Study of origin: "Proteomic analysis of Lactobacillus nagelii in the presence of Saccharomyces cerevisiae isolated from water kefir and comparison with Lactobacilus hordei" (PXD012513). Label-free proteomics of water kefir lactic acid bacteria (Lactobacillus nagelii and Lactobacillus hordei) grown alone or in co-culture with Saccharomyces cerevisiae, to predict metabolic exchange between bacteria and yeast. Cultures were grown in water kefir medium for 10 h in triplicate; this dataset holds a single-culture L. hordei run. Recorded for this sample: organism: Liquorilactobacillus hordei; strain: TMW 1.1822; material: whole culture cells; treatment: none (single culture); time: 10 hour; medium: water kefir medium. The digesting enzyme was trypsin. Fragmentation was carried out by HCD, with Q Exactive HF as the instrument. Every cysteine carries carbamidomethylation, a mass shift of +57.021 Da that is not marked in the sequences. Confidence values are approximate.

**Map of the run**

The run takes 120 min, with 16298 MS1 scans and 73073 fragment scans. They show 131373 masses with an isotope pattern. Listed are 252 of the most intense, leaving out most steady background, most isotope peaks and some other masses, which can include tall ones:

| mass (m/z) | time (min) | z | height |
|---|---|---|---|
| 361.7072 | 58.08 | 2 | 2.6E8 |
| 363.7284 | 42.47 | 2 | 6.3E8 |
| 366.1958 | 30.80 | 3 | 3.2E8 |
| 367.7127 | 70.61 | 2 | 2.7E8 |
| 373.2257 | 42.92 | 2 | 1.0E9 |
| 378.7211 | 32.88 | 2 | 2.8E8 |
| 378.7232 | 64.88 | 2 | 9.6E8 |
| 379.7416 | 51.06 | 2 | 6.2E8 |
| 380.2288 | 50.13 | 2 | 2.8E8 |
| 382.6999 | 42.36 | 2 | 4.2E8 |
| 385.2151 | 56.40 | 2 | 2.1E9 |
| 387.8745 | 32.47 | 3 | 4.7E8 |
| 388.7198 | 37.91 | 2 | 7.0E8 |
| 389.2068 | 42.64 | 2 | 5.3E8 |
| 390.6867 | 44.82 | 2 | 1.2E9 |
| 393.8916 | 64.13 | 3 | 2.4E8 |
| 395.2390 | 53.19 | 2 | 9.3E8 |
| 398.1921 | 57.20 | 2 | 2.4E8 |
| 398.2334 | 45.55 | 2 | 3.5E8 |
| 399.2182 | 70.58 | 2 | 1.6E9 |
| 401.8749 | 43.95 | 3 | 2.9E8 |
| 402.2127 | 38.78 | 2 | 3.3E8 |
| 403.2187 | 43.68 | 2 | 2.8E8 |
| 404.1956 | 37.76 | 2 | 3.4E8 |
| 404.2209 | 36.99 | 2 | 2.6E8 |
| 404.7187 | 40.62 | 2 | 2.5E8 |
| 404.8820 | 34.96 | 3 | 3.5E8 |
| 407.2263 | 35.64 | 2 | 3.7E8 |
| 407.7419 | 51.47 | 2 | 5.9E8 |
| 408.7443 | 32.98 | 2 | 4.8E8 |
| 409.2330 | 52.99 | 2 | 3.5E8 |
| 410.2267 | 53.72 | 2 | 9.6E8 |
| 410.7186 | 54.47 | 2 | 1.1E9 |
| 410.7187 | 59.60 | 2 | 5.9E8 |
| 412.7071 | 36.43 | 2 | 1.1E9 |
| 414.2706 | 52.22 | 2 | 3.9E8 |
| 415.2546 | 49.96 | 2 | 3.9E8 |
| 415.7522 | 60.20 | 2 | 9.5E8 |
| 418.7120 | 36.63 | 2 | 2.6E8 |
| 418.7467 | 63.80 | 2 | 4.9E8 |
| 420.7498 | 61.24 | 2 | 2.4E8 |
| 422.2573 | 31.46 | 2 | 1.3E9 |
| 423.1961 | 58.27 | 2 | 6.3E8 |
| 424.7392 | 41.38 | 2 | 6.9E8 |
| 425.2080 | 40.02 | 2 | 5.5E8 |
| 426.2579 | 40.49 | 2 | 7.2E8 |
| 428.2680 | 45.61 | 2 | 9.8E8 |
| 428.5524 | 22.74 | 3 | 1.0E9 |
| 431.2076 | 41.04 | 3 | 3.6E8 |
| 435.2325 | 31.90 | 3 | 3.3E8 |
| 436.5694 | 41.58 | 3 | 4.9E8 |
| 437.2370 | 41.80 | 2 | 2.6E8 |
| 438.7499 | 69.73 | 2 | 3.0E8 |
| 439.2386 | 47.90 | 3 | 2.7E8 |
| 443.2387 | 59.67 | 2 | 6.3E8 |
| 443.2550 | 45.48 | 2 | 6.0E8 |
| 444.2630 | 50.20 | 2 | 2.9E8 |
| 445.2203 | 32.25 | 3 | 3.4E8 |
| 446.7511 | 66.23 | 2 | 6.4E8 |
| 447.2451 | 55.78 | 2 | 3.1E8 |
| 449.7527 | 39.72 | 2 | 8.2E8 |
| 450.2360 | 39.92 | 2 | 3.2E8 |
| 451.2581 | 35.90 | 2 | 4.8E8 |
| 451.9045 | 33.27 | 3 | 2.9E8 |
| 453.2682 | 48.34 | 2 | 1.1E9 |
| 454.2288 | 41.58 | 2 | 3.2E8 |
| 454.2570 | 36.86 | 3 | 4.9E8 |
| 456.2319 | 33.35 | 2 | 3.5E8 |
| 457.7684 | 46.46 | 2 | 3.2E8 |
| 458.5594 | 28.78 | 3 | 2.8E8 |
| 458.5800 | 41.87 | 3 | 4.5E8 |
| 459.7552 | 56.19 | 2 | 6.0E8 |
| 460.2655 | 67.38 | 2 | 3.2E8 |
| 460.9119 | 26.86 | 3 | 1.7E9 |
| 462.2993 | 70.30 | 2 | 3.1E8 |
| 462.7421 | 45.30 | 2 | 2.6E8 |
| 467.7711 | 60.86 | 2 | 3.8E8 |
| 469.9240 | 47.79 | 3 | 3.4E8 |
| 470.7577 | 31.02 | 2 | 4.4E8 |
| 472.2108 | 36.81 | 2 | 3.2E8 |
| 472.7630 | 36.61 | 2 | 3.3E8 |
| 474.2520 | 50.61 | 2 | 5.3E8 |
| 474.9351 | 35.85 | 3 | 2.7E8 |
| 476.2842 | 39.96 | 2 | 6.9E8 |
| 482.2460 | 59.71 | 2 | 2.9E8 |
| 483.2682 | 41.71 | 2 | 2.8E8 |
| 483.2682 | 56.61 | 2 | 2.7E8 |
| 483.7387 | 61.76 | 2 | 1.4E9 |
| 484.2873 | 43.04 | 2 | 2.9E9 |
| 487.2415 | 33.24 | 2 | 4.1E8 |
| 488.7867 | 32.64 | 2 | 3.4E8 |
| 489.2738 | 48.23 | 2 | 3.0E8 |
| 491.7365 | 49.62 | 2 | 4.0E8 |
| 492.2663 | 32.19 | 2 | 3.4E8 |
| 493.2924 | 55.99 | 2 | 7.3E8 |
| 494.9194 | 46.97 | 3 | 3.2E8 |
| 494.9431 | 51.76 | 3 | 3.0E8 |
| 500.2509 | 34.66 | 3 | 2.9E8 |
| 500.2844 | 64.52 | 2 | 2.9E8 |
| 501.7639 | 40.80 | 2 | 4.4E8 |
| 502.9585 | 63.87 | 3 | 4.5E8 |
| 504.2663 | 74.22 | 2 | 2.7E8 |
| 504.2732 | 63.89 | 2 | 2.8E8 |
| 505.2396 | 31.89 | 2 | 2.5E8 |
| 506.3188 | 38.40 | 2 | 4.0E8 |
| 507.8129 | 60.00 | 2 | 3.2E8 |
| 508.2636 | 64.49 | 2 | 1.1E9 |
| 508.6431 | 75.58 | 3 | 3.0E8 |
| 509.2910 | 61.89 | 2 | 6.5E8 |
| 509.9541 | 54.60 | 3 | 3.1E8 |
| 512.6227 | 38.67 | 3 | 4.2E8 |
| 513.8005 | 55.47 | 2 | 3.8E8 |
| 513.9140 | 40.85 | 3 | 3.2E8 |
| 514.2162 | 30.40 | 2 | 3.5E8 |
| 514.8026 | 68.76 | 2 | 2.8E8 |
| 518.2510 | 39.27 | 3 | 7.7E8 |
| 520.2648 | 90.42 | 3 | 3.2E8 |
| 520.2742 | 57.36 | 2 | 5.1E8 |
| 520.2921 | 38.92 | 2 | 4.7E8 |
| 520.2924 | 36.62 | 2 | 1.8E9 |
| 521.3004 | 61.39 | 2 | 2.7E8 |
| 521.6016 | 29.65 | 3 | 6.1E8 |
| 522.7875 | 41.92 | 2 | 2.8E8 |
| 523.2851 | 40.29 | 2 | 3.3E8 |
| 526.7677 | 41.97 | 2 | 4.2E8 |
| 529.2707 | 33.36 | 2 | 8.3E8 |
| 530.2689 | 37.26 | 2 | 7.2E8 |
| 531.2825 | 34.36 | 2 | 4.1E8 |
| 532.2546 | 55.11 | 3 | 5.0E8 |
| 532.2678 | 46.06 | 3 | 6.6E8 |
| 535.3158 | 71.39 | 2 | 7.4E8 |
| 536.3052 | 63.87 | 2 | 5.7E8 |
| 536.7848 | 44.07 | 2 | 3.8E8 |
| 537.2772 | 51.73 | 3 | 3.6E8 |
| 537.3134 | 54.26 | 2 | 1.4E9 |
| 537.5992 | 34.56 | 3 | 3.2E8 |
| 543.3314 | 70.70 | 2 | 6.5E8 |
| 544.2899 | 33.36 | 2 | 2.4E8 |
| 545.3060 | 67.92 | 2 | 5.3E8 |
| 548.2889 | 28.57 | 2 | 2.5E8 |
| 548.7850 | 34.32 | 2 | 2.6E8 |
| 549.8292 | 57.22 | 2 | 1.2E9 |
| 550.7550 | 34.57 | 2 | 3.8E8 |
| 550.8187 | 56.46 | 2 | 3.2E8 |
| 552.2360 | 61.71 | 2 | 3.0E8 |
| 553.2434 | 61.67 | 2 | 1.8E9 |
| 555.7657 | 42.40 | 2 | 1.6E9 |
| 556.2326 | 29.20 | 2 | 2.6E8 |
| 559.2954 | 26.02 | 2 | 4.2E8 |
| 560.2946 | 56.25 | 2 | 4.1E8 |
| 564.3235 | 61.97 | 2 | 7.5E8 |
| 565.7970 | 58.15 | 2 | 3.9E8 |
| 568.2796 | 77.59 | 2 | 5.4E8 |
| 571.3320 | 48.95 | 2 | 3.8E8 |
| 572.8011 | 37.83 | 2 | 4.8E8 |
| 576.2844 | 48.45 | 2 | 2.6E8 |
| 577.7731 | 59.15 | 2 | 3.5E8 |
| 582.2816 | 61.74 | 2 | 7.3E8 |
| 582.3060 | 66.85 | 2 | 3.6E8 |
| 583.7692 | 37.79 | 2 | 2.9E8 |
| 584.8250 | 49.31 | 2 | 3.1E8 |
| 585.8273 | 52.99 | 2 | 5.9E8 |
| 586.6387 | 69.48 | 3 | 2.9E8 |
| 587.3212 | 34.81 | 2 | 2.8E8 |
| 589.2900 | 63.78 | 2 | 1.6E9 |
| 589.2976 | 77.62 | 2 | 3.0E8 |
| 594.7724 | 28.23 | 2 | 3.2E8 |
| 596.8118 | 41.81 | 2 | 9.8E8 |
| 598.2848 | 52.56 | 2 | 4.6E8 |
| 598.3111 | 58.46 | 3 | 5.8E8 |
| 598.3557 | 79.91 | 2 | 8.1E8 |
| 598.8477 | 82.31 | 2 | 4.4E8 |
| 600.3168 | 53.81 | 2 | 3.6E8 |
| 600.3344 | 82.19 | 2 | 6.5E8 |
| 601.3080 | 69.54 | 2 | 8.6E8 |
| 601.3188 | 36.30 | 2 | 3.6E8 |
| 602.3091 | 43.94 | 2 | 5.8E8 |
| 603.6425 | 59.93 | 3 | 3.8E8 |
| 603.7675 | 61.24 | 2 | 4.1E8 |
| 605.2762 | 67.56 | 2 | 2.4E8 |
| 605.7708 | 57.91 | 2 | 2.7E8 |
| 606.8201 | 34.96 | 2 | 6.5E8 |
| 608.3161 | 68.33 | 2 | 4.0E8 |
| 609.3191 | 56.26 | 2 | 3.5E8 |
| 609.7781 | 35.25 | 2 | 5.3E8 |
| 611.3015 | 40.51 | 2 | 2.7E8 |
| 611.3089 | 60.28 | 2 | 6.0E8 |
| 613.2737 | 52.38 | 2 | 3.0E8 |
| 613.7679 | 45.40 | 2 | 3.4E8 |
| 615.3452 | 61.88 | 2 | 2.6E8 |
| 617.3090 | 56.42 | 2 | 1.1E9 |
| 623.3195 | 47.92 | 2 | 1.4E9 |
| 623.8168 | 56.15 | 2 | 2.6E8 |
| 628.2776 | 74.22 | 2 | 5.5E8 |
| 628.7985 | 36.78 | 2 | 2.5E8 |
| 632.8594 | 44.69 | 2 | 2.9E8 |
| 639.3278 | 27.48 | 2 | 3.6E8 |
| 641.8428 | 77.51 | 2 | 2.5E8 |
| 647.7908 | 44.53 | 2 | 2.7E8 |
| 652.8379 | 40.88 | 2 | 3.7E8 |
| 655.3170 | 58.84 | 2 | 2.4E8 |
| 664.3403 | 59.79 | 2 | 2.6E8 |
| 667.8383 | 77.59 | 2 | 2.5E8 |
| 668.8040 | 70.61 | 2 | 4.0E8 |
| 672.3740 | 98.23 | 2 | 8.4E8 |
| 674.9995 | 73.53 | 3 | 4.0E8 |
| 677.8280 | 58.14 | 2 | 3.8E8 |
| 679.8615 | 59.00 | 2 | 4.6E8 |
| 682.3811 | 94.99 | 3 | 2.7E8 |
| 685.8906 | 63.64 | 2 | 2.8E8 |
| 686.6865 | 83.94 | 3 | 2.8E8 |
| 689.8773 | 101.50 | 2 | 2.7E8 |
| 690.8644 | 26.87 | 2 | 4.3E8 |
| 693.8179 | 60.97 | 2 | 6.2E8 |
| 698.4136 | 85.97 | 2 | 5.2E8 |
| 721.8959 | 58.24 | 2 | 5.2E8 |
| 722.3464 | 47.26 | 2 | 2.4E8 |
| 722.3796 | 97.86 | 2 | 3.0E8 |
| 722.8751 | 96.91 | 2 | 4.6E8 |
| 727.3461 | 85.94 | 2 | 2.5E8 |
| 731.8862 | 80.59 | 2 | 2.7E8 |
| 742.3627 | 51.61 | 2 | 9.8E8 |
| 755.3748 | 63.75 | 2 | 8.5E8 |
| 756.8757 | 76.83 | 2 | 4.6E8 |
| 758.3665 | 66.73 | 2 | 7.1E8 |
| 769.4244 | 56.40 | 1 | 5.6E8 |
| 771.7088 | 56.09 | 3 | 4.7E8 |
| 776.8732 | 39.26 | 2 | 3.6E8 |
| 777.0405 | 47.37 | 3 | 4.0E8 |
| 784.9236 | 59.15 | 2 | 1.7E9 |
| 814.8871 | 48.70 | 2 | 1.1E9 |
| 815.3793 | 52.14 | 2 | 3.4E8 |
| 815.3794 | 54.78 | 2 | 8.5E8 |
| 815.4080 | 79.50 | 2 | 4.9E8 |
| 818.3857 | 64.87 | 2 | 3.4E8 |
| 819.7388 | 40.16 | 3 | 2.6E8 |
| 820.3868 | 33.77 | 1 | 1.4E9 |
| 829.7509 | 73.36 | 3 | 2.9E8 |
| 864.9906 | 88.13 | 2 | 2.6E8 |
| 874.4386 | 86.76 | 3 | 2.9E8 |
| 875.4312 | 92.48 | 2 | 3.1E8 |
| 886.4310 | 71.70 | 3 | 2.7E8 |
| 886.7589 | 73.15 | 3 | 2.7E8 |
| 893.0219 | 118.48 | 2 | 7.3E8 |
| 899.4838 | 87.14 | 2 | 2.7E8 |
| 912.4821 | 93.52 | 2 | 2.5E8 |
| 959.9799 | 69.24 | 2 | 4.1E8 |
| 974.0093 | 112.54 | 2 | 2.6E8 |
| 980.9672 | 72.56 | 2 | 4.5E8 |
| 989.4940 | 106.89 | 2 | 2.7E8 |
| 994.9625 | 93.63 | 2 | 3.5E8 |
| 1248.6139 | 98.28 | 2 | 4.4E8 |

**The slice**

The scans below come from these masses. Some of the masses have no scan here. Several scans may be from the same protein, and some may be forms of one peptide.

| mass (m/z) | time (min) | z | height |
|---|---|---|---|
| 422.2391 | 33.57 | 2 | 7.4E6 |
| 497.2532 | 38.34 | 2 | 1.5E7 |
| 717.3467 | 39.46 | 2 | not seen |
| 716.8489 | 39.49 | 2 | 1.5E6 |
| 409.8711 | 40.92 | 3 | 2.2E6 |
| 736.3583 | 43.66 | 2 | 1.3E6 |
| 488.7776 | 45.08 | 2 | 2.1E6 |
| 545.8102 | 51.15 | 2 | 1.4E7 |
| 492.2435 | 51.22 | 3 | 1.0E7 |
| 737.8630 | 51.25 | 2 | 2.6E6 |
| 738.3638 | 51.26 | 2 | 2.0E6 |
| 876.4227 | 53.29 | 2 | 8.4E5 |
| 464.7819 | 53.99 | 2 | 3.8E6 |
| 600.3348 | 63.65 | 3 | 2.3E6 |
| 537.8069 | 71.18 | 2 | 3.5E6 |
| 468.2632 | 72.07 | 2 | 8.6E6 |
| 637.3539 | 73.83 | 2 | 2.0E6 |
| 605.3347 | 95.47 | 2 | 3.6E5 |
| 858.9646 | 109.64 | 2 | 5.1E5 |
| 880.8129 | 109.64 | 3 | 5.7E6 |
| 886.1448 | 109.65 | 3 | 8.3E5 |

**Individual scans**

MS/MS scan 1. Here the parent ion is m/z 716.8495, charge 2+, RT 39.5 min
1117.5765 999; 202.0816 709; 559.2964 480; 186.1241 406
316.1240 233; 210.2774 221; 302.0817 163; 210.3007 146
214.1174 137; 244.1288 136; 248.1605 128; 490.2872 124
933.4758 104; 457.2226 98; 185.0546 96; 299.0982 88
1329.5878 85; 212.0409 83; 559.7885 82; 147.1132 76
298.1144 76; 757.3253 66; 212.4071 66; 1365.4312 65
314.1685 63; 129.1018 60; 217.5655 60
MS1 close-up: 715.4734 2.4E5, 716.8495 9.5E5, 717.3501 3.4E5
Sequence: NSNPSDQTVEITK
Estimated confidence: 0.99
Source protein: DUF2142 domain-containing protein (BSQ49_04040, A0A3S6QN88, Liquorilactobacillus hordei)
What each peak is:
129.1018 → y1-H2O+
147.1132 → y1+
185.0546 → b2-NH3+
202.0816 → b2+
248.1605 → y2+
298.1144 → b3-H2O+
299.0982 → b3-NH3+
316.1240 → b3+
490.2872 → y4+
559.2964 → y10++
933.4758 → y8+
1117.5765 → y10+

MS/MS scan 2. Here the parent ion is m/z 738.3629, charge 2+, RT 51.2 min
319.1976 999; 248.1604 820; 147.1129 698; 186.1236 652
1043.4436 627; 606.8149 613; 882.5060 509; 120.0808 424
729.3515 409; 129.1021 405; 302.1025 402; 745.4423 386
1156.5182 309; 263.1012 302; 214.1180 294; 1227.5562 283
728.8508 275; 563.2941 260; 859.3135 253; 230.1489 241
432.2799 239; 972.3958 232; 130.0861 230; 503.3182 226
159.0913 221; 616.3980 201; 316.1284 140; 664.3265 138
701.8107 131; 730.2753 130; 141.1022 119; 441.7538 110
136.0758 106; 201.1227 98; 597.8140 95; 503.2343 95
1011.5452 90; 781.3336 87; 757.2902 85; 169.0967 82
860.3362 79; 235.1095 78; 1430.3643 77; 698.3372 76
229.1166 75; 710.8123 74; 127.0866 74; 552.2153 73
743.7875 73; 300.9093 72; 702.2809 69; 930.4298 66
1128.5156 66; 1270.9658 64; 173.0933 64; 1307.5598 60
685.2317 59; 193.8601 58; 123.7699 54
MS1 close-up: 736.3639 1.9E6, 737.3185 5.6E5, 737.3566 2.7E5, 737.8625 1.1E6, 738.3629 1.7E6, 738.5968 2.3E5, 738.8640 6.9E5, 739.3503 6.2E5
Sequence: FDSNEHELAIATK at M+1
Estimated confidence: 0.99
Source protein: Phosphate ABC transporter ATP-binding protein (BSQ49_08565, A0A3Q8CCQ7, Liquorilactobacillus hordei)
What each peak is:
120.0808 → immonium F
129.1021 → y1-H2O+
130.0861 → y1-NH3+
147.1129 → y1+
173.0933 → AT internal
230.1489 → y2-H2O+
235.1095 → a2+
248.1604 → y2+
263.1012 → b2+
319.1976 → y3+
432.2799 → y4+
441.7538 → y8++
503.3182 → y5+
563.2941 → y10++
597.8140 → y11-H2O++
606.8149 → y11++
616.3980 → y6+
664.3265 → y12++
702.2809 → a6+
728.8508 → precursor-H2O++
729.3515 → precursor-NH3++
730.2753 → b6+
745.4423 → y7+
859.3135 → b7+
882.5060 → y8+
972.3958 → b8+
1011.5452 → y9+
1043.4436 → b9+
1156.5182 → b10+
1227.5562 → b11+

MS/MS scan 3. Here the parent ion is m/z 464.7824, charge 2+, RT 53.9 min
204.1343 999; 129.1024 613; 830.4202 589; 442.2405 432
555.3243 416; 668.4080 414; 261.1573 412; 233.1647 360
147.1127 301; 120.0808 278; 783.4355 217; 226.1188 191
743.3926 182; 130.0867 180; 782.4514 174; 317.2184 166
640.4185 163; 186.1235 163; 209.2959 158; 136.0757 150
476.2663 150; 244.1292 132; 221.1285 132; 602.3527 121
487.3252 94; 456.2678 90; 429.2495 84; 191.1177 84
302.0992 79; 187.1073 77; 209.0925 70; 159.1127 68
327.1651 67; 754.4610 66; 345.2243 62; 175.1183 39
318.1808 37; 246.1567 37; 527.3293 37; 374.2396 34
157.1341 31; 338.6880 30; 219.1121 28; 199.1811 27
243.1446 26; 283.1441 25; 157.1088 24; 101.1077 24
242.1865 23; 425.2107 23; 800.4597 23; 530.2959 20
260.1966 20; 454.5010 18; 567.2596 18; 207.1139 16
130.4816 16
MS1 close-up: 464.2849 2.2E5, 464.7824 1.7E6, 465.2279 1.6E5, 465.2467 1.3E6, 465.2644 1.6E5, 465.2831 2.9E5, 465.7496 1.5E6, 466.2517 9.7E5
Sequence: RGLDILNK
Estimated confidence: 0.90
What each peak is:
101.1077 → immonium K
129.1024 → y1-H2O+
130.0867 → y1-NH3+
147.1127 → y1+
243.1446 → y2-H2O+
244.1292 → y2-NH3+
261.1573 → y2+
374.2396 → y3+
425.2107 → b4-NH3+
442.2405 → b4+
456.2678 → precursor-NH3++
487.3252 → y4+
527.3293 → a5+
555.3243 → b5+
602.3527 → y5+
668.4080 → b6+
754.4610 → a7+
782.4514 → b7+

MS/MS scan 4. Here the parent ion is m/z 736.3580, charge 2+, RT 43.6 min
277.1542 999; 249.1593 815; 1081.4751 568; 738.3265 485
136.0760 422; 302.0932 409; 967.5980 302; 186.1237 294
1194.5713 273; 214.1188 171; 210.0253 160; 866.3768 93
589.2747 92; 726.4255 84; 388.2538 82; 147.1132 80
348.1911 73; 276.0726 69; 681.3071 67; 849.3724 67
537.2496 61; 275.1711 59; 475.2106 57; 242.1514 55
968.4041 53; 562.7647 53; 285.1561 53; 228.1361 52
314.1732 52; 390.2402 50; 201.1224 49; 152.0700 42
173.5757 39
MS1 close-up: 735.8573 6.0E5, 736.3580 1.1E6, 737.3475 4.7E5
Sequence: YLINTQGGSSSSEK at M+1
Estimated confidence: 0.99
Source protein: DUF2142 domain-containing protein (BSQ49_04040, A0A3S6QN88, Liquorilactobacillus hordei)
What each peak is:
136.0760 → immonium Y
147.1132 → y1+
228.1361 → IN internal
249.1593 → a2+
277.1542 → b2+
390.2402 → b3+
475.2106 → y10-H2O++
537.2496 → y5+
589.2747 → y12-NH3++
681.3071 → y7+
738.3265 → y8+
849.3724 → y9-NH3+
866.3768 → y9+
1081.4751 → y11+
1194.5713 → y12+

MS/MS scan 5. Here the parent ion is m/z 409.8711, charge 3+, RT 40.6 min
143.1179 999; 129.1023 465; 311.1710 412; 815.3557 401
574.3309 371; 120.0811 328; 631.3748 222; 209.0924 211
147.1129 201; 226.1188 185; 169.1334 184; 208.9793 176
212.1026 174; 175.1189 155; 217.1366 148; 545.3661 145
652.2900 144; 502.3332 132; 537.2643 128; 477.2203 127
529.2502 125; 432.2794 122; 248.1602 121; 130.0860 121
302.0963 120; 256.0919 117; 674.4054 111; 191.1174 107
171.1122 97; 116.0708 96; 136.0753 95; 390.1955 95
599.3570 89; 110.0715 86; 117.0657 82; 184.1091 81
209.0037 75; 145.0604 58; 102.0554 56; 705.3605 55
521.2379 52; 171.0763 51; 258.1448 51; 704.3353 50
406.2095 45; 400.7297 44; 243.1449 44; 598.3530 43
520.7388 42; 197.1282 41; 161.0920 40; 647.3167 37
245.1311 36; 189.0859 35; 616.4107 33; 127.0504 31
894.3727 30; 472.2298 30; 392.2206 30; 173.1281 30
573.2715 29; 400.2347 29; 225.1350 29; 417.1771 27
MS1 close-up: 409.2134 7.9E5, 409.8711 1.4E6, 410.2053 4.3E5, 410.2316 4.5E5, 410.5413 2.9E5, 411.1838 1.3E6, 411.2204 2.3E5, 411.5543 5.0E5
Sequence: GINKYDFNEK
Estimated confidence: 0.99
Source protein: Phosphate ABC transporter ATP-binding protein (BSQ49_08565, A0A3Q8CCQ7, Liquorilactobacillus hordei)
What each peak is:
102.0554 → immonium E
120.0811 → immonium F
129.1023 → y1-H2O+
130.0860 → y1-NH3+
136.0753 → immonium Y
143.1179 → a2+
147.1129 → y1+
171.1122 → b2+
258.1448 → y2-H2O+
390.1955 → y3+
406.2095 → NKY internal
472.2298 → y7++
520.7388 → y8-NH3++
521.2379 → NKYD internal
529.2502 → y8++
537.2643 → y4+
652.2900 → y5+
815.3557 → y6+

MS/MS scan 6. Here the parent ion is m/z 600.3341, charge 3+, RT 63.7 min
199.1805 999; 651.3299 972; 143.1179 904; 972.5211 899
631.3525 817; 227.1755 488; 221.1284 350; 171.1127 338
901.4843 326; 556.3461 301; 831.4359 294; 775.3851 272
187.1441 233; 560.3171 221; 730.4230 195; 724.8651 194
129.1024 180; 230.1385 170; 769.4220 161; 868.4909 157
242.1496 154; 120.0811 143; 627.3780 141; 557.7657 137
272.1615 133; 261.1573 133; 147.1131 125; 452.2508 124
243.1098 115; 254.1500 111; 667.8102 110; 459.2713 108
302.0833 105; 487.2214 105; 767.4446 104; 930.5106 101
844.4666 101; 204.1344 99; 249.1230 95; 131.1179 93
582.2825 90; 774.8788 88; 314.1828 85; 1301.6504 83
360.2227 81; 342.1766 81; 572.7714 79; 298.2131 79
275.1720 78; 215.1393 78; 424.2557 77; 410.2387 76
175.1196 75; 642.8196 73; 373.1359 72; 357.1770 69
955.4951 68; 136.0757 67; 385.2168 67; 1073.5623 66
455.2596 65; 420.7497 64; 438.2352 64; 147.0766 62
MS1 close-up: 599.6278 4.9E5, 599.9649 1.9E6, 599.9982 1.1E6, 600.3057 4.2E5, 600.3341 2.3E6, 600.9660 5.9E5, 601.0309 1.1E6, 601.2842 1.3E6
Sequence: none found

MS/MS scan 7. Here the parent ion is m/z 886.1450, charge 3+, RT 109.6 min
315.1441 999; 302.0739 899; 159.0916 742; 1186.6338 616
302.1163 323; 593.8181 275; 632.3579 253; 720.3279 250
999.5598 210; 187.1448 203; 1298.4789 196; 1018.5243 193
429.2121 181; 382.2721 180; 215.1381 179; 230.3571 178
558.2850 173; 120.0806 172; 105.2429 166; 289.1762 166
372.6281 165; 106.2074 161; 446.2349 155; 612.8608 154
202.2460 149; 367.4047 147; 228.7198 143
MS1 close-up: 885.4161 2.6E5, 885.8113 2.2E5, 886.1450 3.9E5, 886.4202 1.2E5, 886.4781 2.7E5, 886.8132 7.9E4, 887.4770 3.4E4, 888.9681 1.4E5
Sequence: TIAM[Oxidation]KPDILLLDEPASALDPISTSK at M+1
Estimated confidence: 0.60
Source protein: Phosphate ABC transporter ATP-binding protein (BSQ49_08565, A0A3Q8CCQ7, Liquorilactobacillus hordei), if the peptide is right
What each peak is:
159.0916 → y3-H2O++
187.1448 → a2+
215.1381 → b2+
593.8181 → y12++
632.3579 → y6+
999.5598 → b9+
1018.5243 → y10+
1186.6338 → y12+

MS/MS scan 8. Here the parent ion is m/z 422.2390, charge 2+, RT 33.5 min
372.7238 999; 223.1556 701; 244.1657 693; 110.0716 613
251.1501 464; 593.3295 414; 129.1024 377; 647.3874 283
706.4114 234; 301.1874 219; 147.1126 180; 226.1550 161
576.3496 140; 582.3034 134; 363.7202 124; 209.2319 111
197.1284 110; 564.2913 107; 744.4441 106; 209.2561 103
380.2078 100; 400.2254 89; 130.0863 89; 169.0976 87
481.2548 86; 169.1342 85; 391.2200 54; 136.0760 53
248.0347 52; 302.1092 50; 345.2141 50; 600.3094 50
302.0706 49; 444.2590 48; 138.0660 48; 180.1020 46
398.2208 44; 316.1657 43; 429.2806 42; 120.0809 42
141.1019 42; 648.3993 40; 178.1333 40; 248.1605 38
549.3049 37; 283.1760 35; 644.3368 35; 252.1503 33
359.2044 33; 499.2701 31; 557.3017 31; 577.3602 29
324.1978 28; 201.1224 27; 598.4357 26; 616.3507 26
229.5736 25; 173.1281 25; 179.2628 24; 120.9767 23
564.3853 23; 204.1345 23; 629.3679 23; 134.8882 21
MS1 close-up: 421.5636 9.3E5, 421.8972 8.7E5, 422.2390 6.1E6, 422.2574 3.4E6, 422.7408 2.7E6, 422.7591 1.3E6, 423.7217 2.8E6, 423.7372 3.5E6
Sequence: HIFTTPK
Estimated confidence: 0.90
Other contenders: HLFTTPK, probability 0.10
Mass alone cannot separate the I and L versions.
Source protein: Phosphate ABC transporter ATP-binding protein (BSQ49_08565, A0A3Q8CCQ7, Liquorilactobacillus hordei)
What each peak is for the first candidate:
110.0716 → immonium H
120.0809 → immonium F
129.1024 → y1-H2O+
130.0863 → y1-NH3+
147.1126 → y1+
223.1556 → a2+
226.1550 → y2-H2O+
244.1657 → y2+
251.1501 → b2+
345.2141 → y3+
380.2078 → b3-H2O+
398.2208 → b3+
481.2548 → b4-H2O+
499.2701 → b4+
582.3034 → b5-H2O+
593.3295 → y5+
600.3094 → b5+
706.4114 → y6+
Looks chimeric with: VPAFKPGK (2+), giving b2+ 197.1284, y2+ 204.1345, y3+ 301.1874, y4+ 429.2806, y5+ 576.3496, y6+ 647.3874, y7+ 744.4441

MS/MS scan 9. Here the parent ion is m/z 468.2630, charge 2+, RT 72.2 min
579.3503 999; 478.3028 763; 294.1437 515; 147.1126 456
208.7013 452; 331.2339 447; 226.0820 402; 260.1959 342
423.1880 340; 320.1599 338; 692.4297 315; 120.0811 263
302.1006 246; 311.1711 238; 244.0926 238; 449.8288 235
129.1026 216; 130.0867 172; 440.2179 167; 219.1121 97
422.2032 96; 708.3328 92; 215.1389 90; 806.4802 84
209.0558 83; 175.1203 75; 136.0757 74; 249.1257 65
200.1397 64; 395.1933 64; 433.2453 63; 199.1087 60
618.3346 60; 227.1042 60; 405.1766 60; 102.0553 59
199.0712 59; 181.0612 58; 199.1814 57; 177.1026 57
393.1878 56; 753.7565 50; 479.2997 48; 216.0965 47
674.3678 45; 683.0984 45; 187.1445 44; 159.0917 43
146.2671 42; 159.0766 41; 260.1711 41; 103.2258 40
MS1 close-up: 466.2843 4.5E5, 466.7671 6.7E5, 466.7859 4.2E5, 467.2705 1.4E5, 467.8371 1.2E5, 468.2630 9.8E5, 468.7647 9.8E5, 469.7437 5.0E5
Sequence: ENITFALK
Estimated confidence: 0.99
Source protein: Phosphate ABC transporter ATP-binding protein (BSQ49_08565, A0A3Q8CCQ7, Liquorilactobacillus hordei)
What each peak is:
102.0553 → a1+
120.0811 → immonium F
129.1026 → y1-H2O+
130.0867 → y1-NH3+
147.1126 → y1+
187.1445 → IT-CO internal
215.1389 → IT internal
216.0965 → a2+
219.1121 → FA internal
226.0820 → b2-H2O+
244.0926 → b2+
249.1257 → TF internal
260.1959 → y2+
320.1599 → TFA internal
331.2339 → y3+
433.2453 → ITFA internal
440.2179 → b4-H2O+
478.3028 → y4+
579.3503 → y5+
692.4297 → y6+
806.4802 → y7+

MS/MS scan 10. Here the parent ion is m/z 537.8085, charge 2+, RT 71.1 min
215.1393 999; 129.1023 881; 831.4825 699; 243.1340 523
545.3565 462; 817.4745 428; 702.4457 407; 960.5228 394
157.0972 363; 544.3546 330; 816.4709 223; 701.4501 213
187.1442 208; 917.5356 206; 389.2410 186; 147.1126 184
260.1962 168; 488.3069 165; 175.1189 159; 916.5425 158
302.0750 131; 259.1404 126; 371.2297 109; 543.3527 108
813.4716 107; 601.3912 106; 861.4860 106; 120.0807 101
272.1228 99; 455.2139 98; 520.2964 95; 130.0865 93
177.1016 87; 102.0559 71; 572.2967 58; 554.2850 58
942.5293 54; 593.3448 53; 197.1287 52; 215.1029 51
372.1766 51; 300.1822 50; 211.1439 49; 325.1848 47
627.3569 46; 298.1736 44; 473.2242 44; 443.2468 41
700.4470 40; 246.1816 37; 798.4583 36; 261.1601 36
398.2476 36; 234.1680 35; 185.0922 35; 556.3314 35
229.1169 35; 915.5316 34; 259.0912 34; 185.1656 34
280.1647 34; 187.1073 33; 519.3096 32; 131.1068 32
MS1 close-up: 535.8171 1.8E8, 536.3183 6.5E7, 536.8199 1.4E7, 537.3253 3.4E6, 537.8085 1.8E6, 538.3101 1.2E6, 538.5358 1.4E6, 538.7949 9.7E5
Sequence: IEETLVELK at M+1
Estimated confidence: 0.99
Source protein: Phosphate ABC transporter ATP-binding protein (BSQ49_08565, A0A3Q8CCQ7, Liquorilactobacillus hordei)
What each peak is:
102.0559 → immonium E
129.1023 → y1-H2O+
130.0865 → y1-NH3+
147.1126 → y1+
215.1393 → a2+
229.1169 → VE internal
243.1340 → b2+
259.0912 → EE internal
260.1962 → y2+
371.2297 → y3-H2O+
372.1766 → b3+
389.2410 → y3+
443.2468 → ETLV internal
455.2139 → b4-H2O+
473.2242 → b4+
488.3069 → y4+
601.3912 → y5+
702.4457 → y6+
813.4716 → y7-H2O+
831.4825 → y7+
960.5228 → y8+

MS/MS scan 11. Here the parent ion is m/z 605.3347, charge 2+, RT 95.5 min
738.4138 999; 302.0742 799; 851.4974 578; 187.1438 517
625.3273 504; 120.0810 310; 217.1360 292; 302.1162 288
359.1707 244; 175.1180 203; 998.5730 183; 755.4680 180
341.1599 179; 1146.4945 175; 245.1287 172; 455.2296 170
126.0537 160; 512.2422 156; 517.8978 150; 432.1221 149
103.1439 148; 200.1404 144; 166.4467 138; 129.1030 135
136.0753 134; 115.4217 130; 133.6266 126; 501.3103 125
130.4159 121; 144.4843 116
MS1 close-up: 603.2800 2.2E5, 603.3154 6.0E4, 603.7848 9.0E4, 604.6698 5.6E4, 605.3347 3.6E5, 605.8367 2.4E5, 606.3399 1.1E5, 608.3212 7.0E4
Sequence: NPFILLYSSR
Estimated confidence: 0.99
Source protein: DUF2142 domain-containing protein (BSQ49_04040, A0A3S6QN88, Liquorilactobacillus hordei)
What each peak is:
120.0810 → immonium F
136.0753 → immonium Y
175.1180 → y1+
245.1287 → y2-NH3+
341.1599 → b3-H2O+
359.1707 → b3+
455.2296 → b4-NH3+
512.2422 → y4+
625.3273 → y5+
738.4138 → y6+
851.4974 → y7+
998.5730 → y8+

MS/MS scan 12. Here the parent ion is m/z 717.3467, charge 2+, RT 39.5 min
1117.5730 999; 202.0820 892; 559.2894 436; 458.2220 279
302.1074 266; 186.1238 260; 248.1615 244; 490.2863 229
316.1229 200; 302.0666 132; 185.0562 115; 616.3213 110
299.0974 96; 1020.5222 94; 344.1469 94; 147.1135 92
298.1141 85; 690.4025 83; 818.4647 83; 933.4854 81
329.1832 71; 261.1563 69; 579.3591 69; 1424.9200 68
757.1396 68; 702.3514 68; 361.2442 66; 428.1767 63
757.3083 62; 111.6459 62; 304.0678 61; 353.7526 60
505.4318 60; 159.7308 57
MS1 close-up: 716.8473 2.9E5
Sequence: NSNPSDQTVEITK at M+1
Estimated confidence: 0.99
Source protein: DUF2142 domain-containing protein (BSQ49_04040, A0A3S6QN88, Liquorilactobacillus hordei)
What each peak is:
147.1135 → y1+
185.0562 → b2-NH3+
202.0820 → b2+
248.1615 → y2+
298.1141 → b3-H2O+
299.0974 → b3-NH3+
316.1229 → b3+
329.1832 → QTV internal
361.2442 → y3+
428.1767 → PSDQ internal
458.2220 → QTVE internal
490.2863 → y4+
559.2894 → y10++
690.4025 → y6+
818.4647 → y7+
933.4854 → y8+
1020.5222 → y9+
1117.5730 → y10+

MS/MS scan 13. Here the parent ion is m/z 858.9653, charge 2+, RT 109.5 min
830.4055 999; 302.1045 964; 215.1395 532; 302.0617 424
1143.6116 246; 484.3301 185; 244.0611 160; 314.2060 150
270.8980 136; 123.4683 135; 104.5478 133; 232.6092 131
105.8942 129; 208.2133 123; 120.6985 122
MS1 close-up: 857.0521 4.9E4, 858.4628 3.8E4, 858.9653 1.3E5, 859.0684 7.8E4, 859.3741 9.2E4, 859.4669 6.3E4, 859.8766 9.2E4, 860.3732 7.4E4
Sequence: TLVVCSLLPMNIAER at M+1
Estimated confidence: 0.85
Source protein: DUF2142 domain-containing protein (BSQ49_04040, A0A3S6QN88, Liquorilactobacillus hordei)
What each peak is:
215.1395 → b2+
314.2060 → b3+
830.4055 → y7+
1143.6116 → y10+

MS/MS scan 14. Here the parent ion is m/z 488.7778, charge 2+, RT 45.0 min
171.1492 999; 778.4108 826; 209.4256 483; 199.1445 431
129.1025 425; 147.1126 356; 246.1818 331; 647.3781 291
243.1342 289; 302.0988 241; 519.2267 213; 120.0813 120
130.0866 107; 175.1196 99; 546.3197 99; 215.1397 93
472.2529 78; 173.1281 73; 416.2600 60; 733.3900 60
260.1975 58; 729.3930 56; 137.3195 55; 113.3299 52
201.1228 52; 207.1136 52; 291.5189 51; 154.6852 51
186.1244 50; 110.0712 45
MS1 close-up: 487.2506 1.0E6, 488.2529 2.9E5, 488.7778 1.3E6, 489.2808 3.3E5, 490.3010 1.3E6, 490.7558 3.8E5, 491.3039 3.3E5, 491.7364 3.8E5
Sequence: VVMTTNAIK
Estimated confidence: 0.99
Source protein: DUF2142 domain-containing protein (BSQ49_04040, A0A3S6QN88, Liquorilactobacillus hordei)
What each peak is:
129.1025 → y1-H2O+
130.0866 → y1-NH3+
147.1126 → y1+
171.1492 → a2+
199.1445 → b2+
260.1975 → y2+
546.3197 → y5+
647.3781 → y6+
778.4108 → y7+

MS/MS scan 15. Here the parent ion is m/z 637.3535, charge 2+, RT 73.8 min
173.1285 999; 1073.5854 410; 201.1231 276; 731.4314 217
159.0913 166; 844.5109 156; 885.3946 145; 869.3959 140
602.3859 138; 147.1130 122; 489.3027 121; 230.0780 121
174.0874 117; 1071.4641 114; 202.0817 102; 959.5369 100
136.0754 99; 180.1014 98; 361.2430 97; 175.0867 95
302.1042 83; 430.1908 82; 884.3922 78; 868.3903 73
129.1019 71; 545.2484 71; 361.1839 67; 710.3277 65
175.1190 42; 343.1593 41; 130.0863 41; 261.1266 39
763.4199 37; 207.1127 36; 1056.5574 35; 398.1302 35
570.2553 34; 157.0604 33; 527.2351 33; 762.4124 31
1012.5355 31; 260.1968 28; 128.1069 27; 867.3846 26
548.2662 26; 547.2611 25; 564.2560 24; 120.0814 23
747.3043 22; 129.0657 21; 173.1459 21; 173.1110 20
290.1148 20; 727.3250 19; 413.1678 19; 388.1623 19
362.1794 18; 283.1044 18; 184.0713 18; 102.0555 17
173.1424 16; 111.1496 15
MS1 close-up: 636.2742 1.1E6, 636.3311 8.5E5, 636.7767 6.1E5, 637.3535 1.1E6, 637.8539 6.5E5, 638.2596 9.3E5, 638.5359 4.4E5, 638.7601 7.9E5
Sequence: SINDLEIQTIK
Estimated confidence: 0.99
Source protein: DUF2142 domain-containing protein (BSQ49_04040, A0A3S6QN88, Liquorilactobacillus hordei)
What each peak is:
102.0555 → immonium E
129.1019 → y1-H2O+
130.0863 → y1-NH3+
147.1130 → y1+
173.1285 → a2+
201.1231 → b2+
202.0817 → ND-CO internal
230.0780 → ND internal
260.1968 → y2+
343.1593 → IND internal
361.2430 → y3+
413.1678 → b4-NH3+
430.1908 → b4+
489.3027 → y4+
602.3859 → y5+
731.4314 → y6+
844.5109 → y7+
959.5369 → y8+
1056.5574 → y9-NH3+
1073.5854 → y9+

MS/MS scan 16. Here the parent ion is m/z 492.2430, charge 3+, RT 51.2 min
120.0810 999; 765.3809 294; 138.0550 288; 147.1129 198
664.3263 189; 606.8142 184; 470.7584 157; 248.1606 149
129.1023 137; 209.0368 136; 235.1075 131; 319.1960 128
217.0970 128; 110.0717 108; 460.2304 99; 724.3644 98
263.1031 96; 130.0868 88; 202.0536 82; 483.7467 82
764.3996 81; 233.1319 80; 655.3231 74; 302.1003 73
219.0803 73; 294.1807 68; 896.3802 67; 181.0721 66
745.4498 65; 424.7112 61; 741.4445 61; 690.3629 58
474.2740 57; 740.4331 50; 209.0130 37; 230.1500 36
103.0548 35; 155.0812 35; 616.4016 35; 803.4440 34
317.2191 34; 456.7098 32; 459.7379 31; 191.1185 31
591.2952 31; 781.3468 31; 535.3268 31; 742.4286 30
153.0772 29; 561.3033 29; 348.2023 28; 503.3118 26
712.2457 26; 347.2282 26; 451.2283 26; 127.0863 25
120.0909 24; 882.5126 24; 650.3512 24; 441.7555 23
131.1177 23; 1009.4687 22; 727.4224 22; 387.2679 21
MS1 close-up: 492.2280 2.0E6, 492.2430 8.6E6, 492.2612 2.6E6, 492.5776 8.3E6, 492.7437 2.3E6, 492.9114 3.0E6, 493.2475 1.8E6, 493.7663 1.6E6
Sequence: FDSNEHELAIATK
Estimated confidence: 0.99
Source protein: Phosphate ABC transporter ATP-binding protein (BSQ49_08565, A0A3Q8CCQ7, Liquorilactobacillus hordei)
What each peak is:
110.0717 → immonium H
120.0810 → immonium F
129.1023 → y1-H2O+
130.0868 → y1-NH3+
147.1129 → y1+
230.1500 → y2-H2O+
235.1075 → a2+
248.1606 → y2+
263.1031 → b2+
319.1960 → y3+
441.7555 → y8++
451.2283 → HELA internal
503.3118 → y5+
606.8142 → y11++
616.4016 → y6+
655.3231 → y12-H2O++
664.3263 → y12++
745.4498 → y7+
882.5126 → y8+

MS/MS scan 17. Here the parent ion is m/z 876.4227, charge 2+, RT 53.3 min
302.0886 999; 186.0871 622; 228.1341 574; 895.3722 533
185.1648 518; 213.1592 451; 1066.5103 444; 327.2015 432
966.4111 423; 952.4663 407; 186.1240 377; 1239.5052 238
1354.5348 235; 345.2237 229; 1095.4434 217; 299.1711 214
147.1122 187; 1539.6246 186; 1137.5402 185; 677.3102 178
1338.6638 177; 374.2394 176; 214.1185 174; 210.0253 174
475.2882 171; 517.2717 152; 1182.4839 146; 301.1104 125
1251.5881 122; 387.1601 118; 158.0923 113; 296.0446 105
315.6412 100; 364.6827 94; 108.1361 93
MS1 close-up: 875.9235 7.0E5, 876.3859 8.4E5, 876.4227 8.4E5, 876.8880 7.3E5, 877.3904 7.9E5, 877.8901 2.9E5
Sequence: INANSNANSNEFTNIK at M+1
Estimated confidence: 0.98
Source protein: DUF2142 domain-containing protein (BSQ49_04040, A0A3S6QN88, Liquorilactobacillus hordei)
What each peak is:
147.1122 → y1+
228.1341 → b2+
299.1711 → b3+
374.2394 → y3+
387.1601 → NANS internal
475.2882 → y4+
952.4663 → y8+
1066.5103 → y9+
1137.5402 → y10+
1251.5881 → y11+

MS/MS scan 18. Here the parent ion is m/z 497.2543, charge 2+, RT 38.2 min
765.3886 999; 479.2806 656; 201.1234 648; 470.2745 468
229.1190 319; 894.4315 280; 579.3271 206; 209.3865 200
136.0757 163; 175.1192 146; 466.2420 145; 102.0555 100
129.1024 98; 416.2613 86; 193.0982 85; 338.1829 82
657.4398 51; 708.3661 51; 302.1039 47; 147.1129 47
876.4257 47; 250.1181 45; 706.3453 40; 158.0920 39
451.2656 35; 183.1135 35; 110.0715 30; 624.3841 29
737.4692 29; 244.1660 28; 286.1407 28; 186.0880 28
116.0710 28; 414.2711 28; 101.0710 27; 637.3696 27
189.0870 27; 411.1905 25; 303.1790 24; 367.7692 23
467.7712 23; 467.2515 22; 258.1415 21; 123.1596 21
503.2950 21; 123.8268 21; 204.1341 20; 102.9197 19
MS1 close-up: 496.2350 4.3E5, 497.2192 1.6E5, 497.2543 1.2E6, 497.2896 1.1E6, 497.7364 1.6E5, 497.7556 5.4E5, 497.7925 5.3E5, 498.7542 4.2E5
Sequence: VEGEIQYR
Estimated confidence: 0.99
Source protein: Phosphate ABC transporter ATP-binding protein (BSQ49_08565, A0A3Q8CCQ7, Liquorilactobacillus hordei)
What each peak is:
101.0710 → immonium Q
102.0555 → immonium E
136.0757 → immonium Y
158.0920 → y1-NH3+
175.1192 → y1+
201.1234 → a2+
229.1190 → b2+
286.1407 → b3+
338.1829 → y2+
466.2420 → y3+
579.3271 → y4+
708.3661 → y5+
765.3886 → y6+
876.4257 → y7-H2O+
894.4315 → y7+

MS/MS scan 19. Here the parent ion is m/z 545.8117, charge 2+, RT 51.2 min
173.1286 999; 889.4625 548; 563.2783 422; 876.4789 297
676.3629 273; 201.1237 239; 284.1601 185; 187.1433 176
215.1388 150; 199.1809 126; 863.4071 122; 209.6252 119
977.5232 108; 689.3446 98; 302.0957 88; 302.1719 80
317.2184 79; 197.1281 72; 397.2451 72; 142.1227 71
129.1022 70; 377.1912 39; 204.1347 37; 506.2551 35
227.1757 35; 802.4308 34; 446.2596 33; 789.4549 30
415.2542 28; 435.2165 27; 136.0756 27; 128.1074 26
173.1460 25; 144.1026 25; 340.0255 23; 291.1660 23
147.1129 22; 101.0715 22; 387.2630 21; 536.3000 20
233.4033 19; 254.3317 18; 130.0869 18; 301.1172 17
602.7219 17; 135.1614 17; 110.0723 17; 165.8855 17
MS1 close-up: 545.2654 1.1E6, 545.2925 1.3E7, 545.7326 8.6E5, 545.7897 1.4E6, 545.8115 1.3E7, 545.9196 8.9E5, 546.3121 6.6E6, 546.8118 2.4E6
Sequence: ITSLIGASGSGK
Estimated confidence: 0.90
Source protein: Phosphate ABC transporter ATP-binding protein (BSQ49_08565, A0A3Q8CCQ7, Liquorilactobacillus hordei)
What each peak is:
129.1022 → y1-H2O+
130.0869 → y1-NH3+
147.1129 → y1+
187.1433 → a2+
197.1281 → b2-H2O+
199.1809 → LI-CO internal
204.1347 → y2+
215.1388 → b2+
227.1757 → LI internal
284.1601 → b3-H2O+
291.1660 → y3+
302.1719 → b3+
387.2630 → a4+
397.2451 → b4-H2O+
415.2542 → b4+
435.2165 → y5+
506.2551 → y6+
563.2783 → y7+
676.3629 → y8+
789.4549 → y9+
876.4789 → y10+
977.5232 → y11+
Looks chimeric with: TVSLNEEGIK (2+), giving b2+ 201.1237, y3+ 317.2184, y4+ 446.2596, y6+ 689.3446, y7+ 802.4308, y8+ 889.4625

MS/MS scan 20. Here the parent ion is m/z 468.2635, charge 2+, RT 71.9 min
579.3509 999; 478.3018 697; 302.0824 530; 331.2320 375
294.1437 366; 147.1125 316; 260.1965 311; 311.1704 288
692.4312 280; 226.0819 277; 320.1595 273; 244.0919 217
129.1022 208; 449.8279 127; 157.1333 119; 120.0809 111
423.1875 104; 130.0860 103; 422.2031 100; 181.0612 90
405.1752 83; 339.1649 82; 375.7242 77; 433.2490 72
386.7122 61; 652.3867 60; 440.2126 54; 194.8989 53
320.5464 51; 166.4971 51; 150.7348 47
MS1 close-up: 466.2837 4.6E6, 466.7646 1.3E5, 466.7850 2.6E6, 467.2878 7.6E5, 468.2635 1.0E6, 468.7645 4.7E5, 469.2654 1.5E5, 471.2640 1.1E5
The same precursor as scan 9 and at about the same time. Recurring here: that scan's b2+, y1+, y2+, y3+, y4+, y5+ and y6+.
Sequence: ENITFALK
Estimated confidence: 0.99
Source protein: Phosphate ABC transporter ATP-binding protein (BSQ49_08565, A0A3Q8CCQ7, Liquorilactobacillus hordei)
What each peak is:
120.0809 → immonium F
129.1022 → y1-H2O+
130.0860 → y1-NH3+
147.1125 → y1+
226.0819 → b2-H2O+
244.0919 → b2+
260.1965 → y2+
320.1595 → TFA internal
331.2320 → y3+
339.1649 → b3-H2O+
440.2126 → b4-H2O+
478.3018 → y4+
579.3509 → y5+
692.4312 → y6+

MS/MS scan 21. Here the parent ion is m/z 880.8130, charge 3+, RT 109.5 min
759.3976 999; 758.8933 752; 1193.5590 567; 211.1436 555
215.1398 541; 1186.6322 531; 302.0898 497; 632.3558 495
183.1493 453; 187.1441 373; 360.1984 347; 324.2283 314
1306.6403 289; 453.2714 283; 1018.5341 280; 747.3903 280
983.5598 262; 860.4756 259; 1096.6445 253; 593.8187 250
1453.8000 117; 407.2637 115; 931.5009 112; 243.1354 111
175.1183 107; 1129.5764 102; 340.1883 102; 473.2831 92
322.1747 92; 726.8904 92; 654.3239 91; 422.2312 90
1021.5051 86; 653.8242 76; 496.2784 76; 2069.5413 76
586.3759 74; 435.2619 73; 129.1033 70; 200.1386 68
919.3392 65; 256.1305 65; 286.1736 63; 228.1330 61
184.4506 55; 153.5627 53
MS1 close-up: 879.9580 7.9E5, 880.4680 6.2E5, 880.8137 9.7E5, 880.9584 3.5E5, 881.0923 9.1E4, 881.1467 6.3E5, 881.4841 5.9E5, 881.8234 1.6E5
Sequence: TIAMKPDILLLDEPASALDPISTSK at M+1
Estimated confidence: 0.90
Source protein: Phosphate ABC transporter ATP-binding protein (BSQ49_08565, A0A3Q8CCQ7, Liquorilactobacillus hordei)
What each peak is:
129.1033 → y1-H2O+
187.1441 → a2+
215.1398 → b2+
256.1305 → PAS internal
286.1736 → b3+
422.2312 → y4+
593.8187 → y12++
632.3558 → y6+
747.3903 → y7+
860.4756 → y8+
931.5009 → y9+
983.5598 → b9+
1018.5341 → y10+
1096.6445 → b10+
1186.6322 → y12+
1453.8000 → b13+

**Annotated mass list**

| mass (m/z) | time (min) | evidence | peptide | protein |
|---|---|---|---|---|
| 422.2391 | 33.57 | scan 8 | HIFTTPK | Phosphate ABC transporter ATP-binding protein (A0A3Q8CCQ7) |
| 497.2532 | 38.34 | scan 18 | VEGEIQYR | Phosphate ABC transporter ATP-binding protein (A0A3Q8CCQ7) |
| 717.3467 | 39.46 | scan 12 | NSNPSDQTVEITK at M+1 | DUF2142 domain-containing protein (A0A3S6QN88) |
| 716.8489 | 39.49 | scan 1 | NSNPSDQTVEITK | DUF2142 domain-containing protein (A0A3S6QN88) |
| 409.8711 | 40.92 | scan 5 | GINKYDFNEK | Phosphate ABC transporter ATP-binding protein (A0A3Q8CCQ7) |
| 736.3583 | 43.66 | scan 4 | YLINTQGGSSSSEK at M+1 | DUF2142 domain-containing protein (A0A3S6QN88) |
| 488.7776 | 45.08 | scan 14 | VVMTTNAIK | DUF2142 domain-containing protein (A0A3S6QN88) |
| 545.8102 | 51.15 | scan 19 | ITSLIGASGSGK | Phosphate ABC transporter ATP-binding protein (A0A3Q8CCQ7) |
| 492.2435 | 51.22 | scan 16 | FDSNEHELAIATK | Phosphate ABC transporter ATP-binding protein (A0A3Q8CCQ7) |
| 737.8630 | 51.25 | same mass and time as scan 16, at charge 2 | FDSNEHELAIATK | Phosphate ABC transporter ATP-binding protein (A0A3Q8CCQ7) |
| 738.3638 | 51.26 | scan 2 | FDSNEHELAIATK at M+1 | Phosphate ABC transporter ATP-binding protein (A0A3Q8CCQ7) |
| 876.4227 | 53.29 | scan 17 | INANSNANSNEFTNIK at M+1 | DUF2142 domain-containing protein (A0A3S6QN88) |
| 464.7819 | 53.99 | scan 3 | RGLDILNK | - |
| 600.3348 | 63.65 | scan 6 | unlabelled | - |
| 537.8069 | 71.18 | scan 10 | IEETLVELK at M+1 | Phosphate ABC transporter ATP-binding protein (A0A3Q8CCQ7) |
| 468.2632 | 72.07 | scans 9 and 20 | ENITFALK | Phosphate ABC transporter ATP-binding protein (A0A3Q8CCQ7) |
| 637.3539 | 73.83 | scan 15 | SINDLEIQTIK | DUF2142 domain-containing protein (A0A3S6QN88) |
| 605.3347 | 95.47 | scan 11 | NPFILLYSSR | DUF2142 domain-containing protein (A0A3S6QN88) |
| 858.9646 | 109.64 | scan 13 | TLVVCSLLPMNIAER at M+1 | DUF2142 domain-containing protein (A0A3S6QN88) |
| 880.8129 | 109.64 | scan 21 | TIAMKPDILLLDEPASALDPISTSK at M+1 | Phosphate ABC transporter ATP-binding protein (A0A3Q8CCQ7) |
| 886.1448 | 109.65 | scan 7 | TIAM[Oxidation]KPDILLLDEPASALDPISTSK at M+1 (uncertain) | Phosphate ABC transporter ATP-binding protein (A0A3Q8CCQ7), if the peptide is right |

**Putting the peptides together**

- Scans 1, 4, 11, 12, 13, 14, 15 and 17: 7 peptides of DUF2142 domain-containing protein (BSQ49_04040, A0A3S6QN88, Liquorilactobacillus hordei). These scans cover residues 48-60, 80-95, 144-152, 325-334, 358-372, 470-483 and 617-627 of its 652 residues.
- Scans 2, 5, 8, 9, 10, 16, 18, 19, 20 and 21: 8 peptides of Phosphate ABC transporter ATP-binding protein (BSQ49_08565, A0A3Q8CCQ7, Liquorilactobacillus hordei). These scans cover residues 2-11, 16-28, 52-63, 80-87, 121-128, 179-212 and 250-256 of its 269 residues. Scan 7 may belong here too.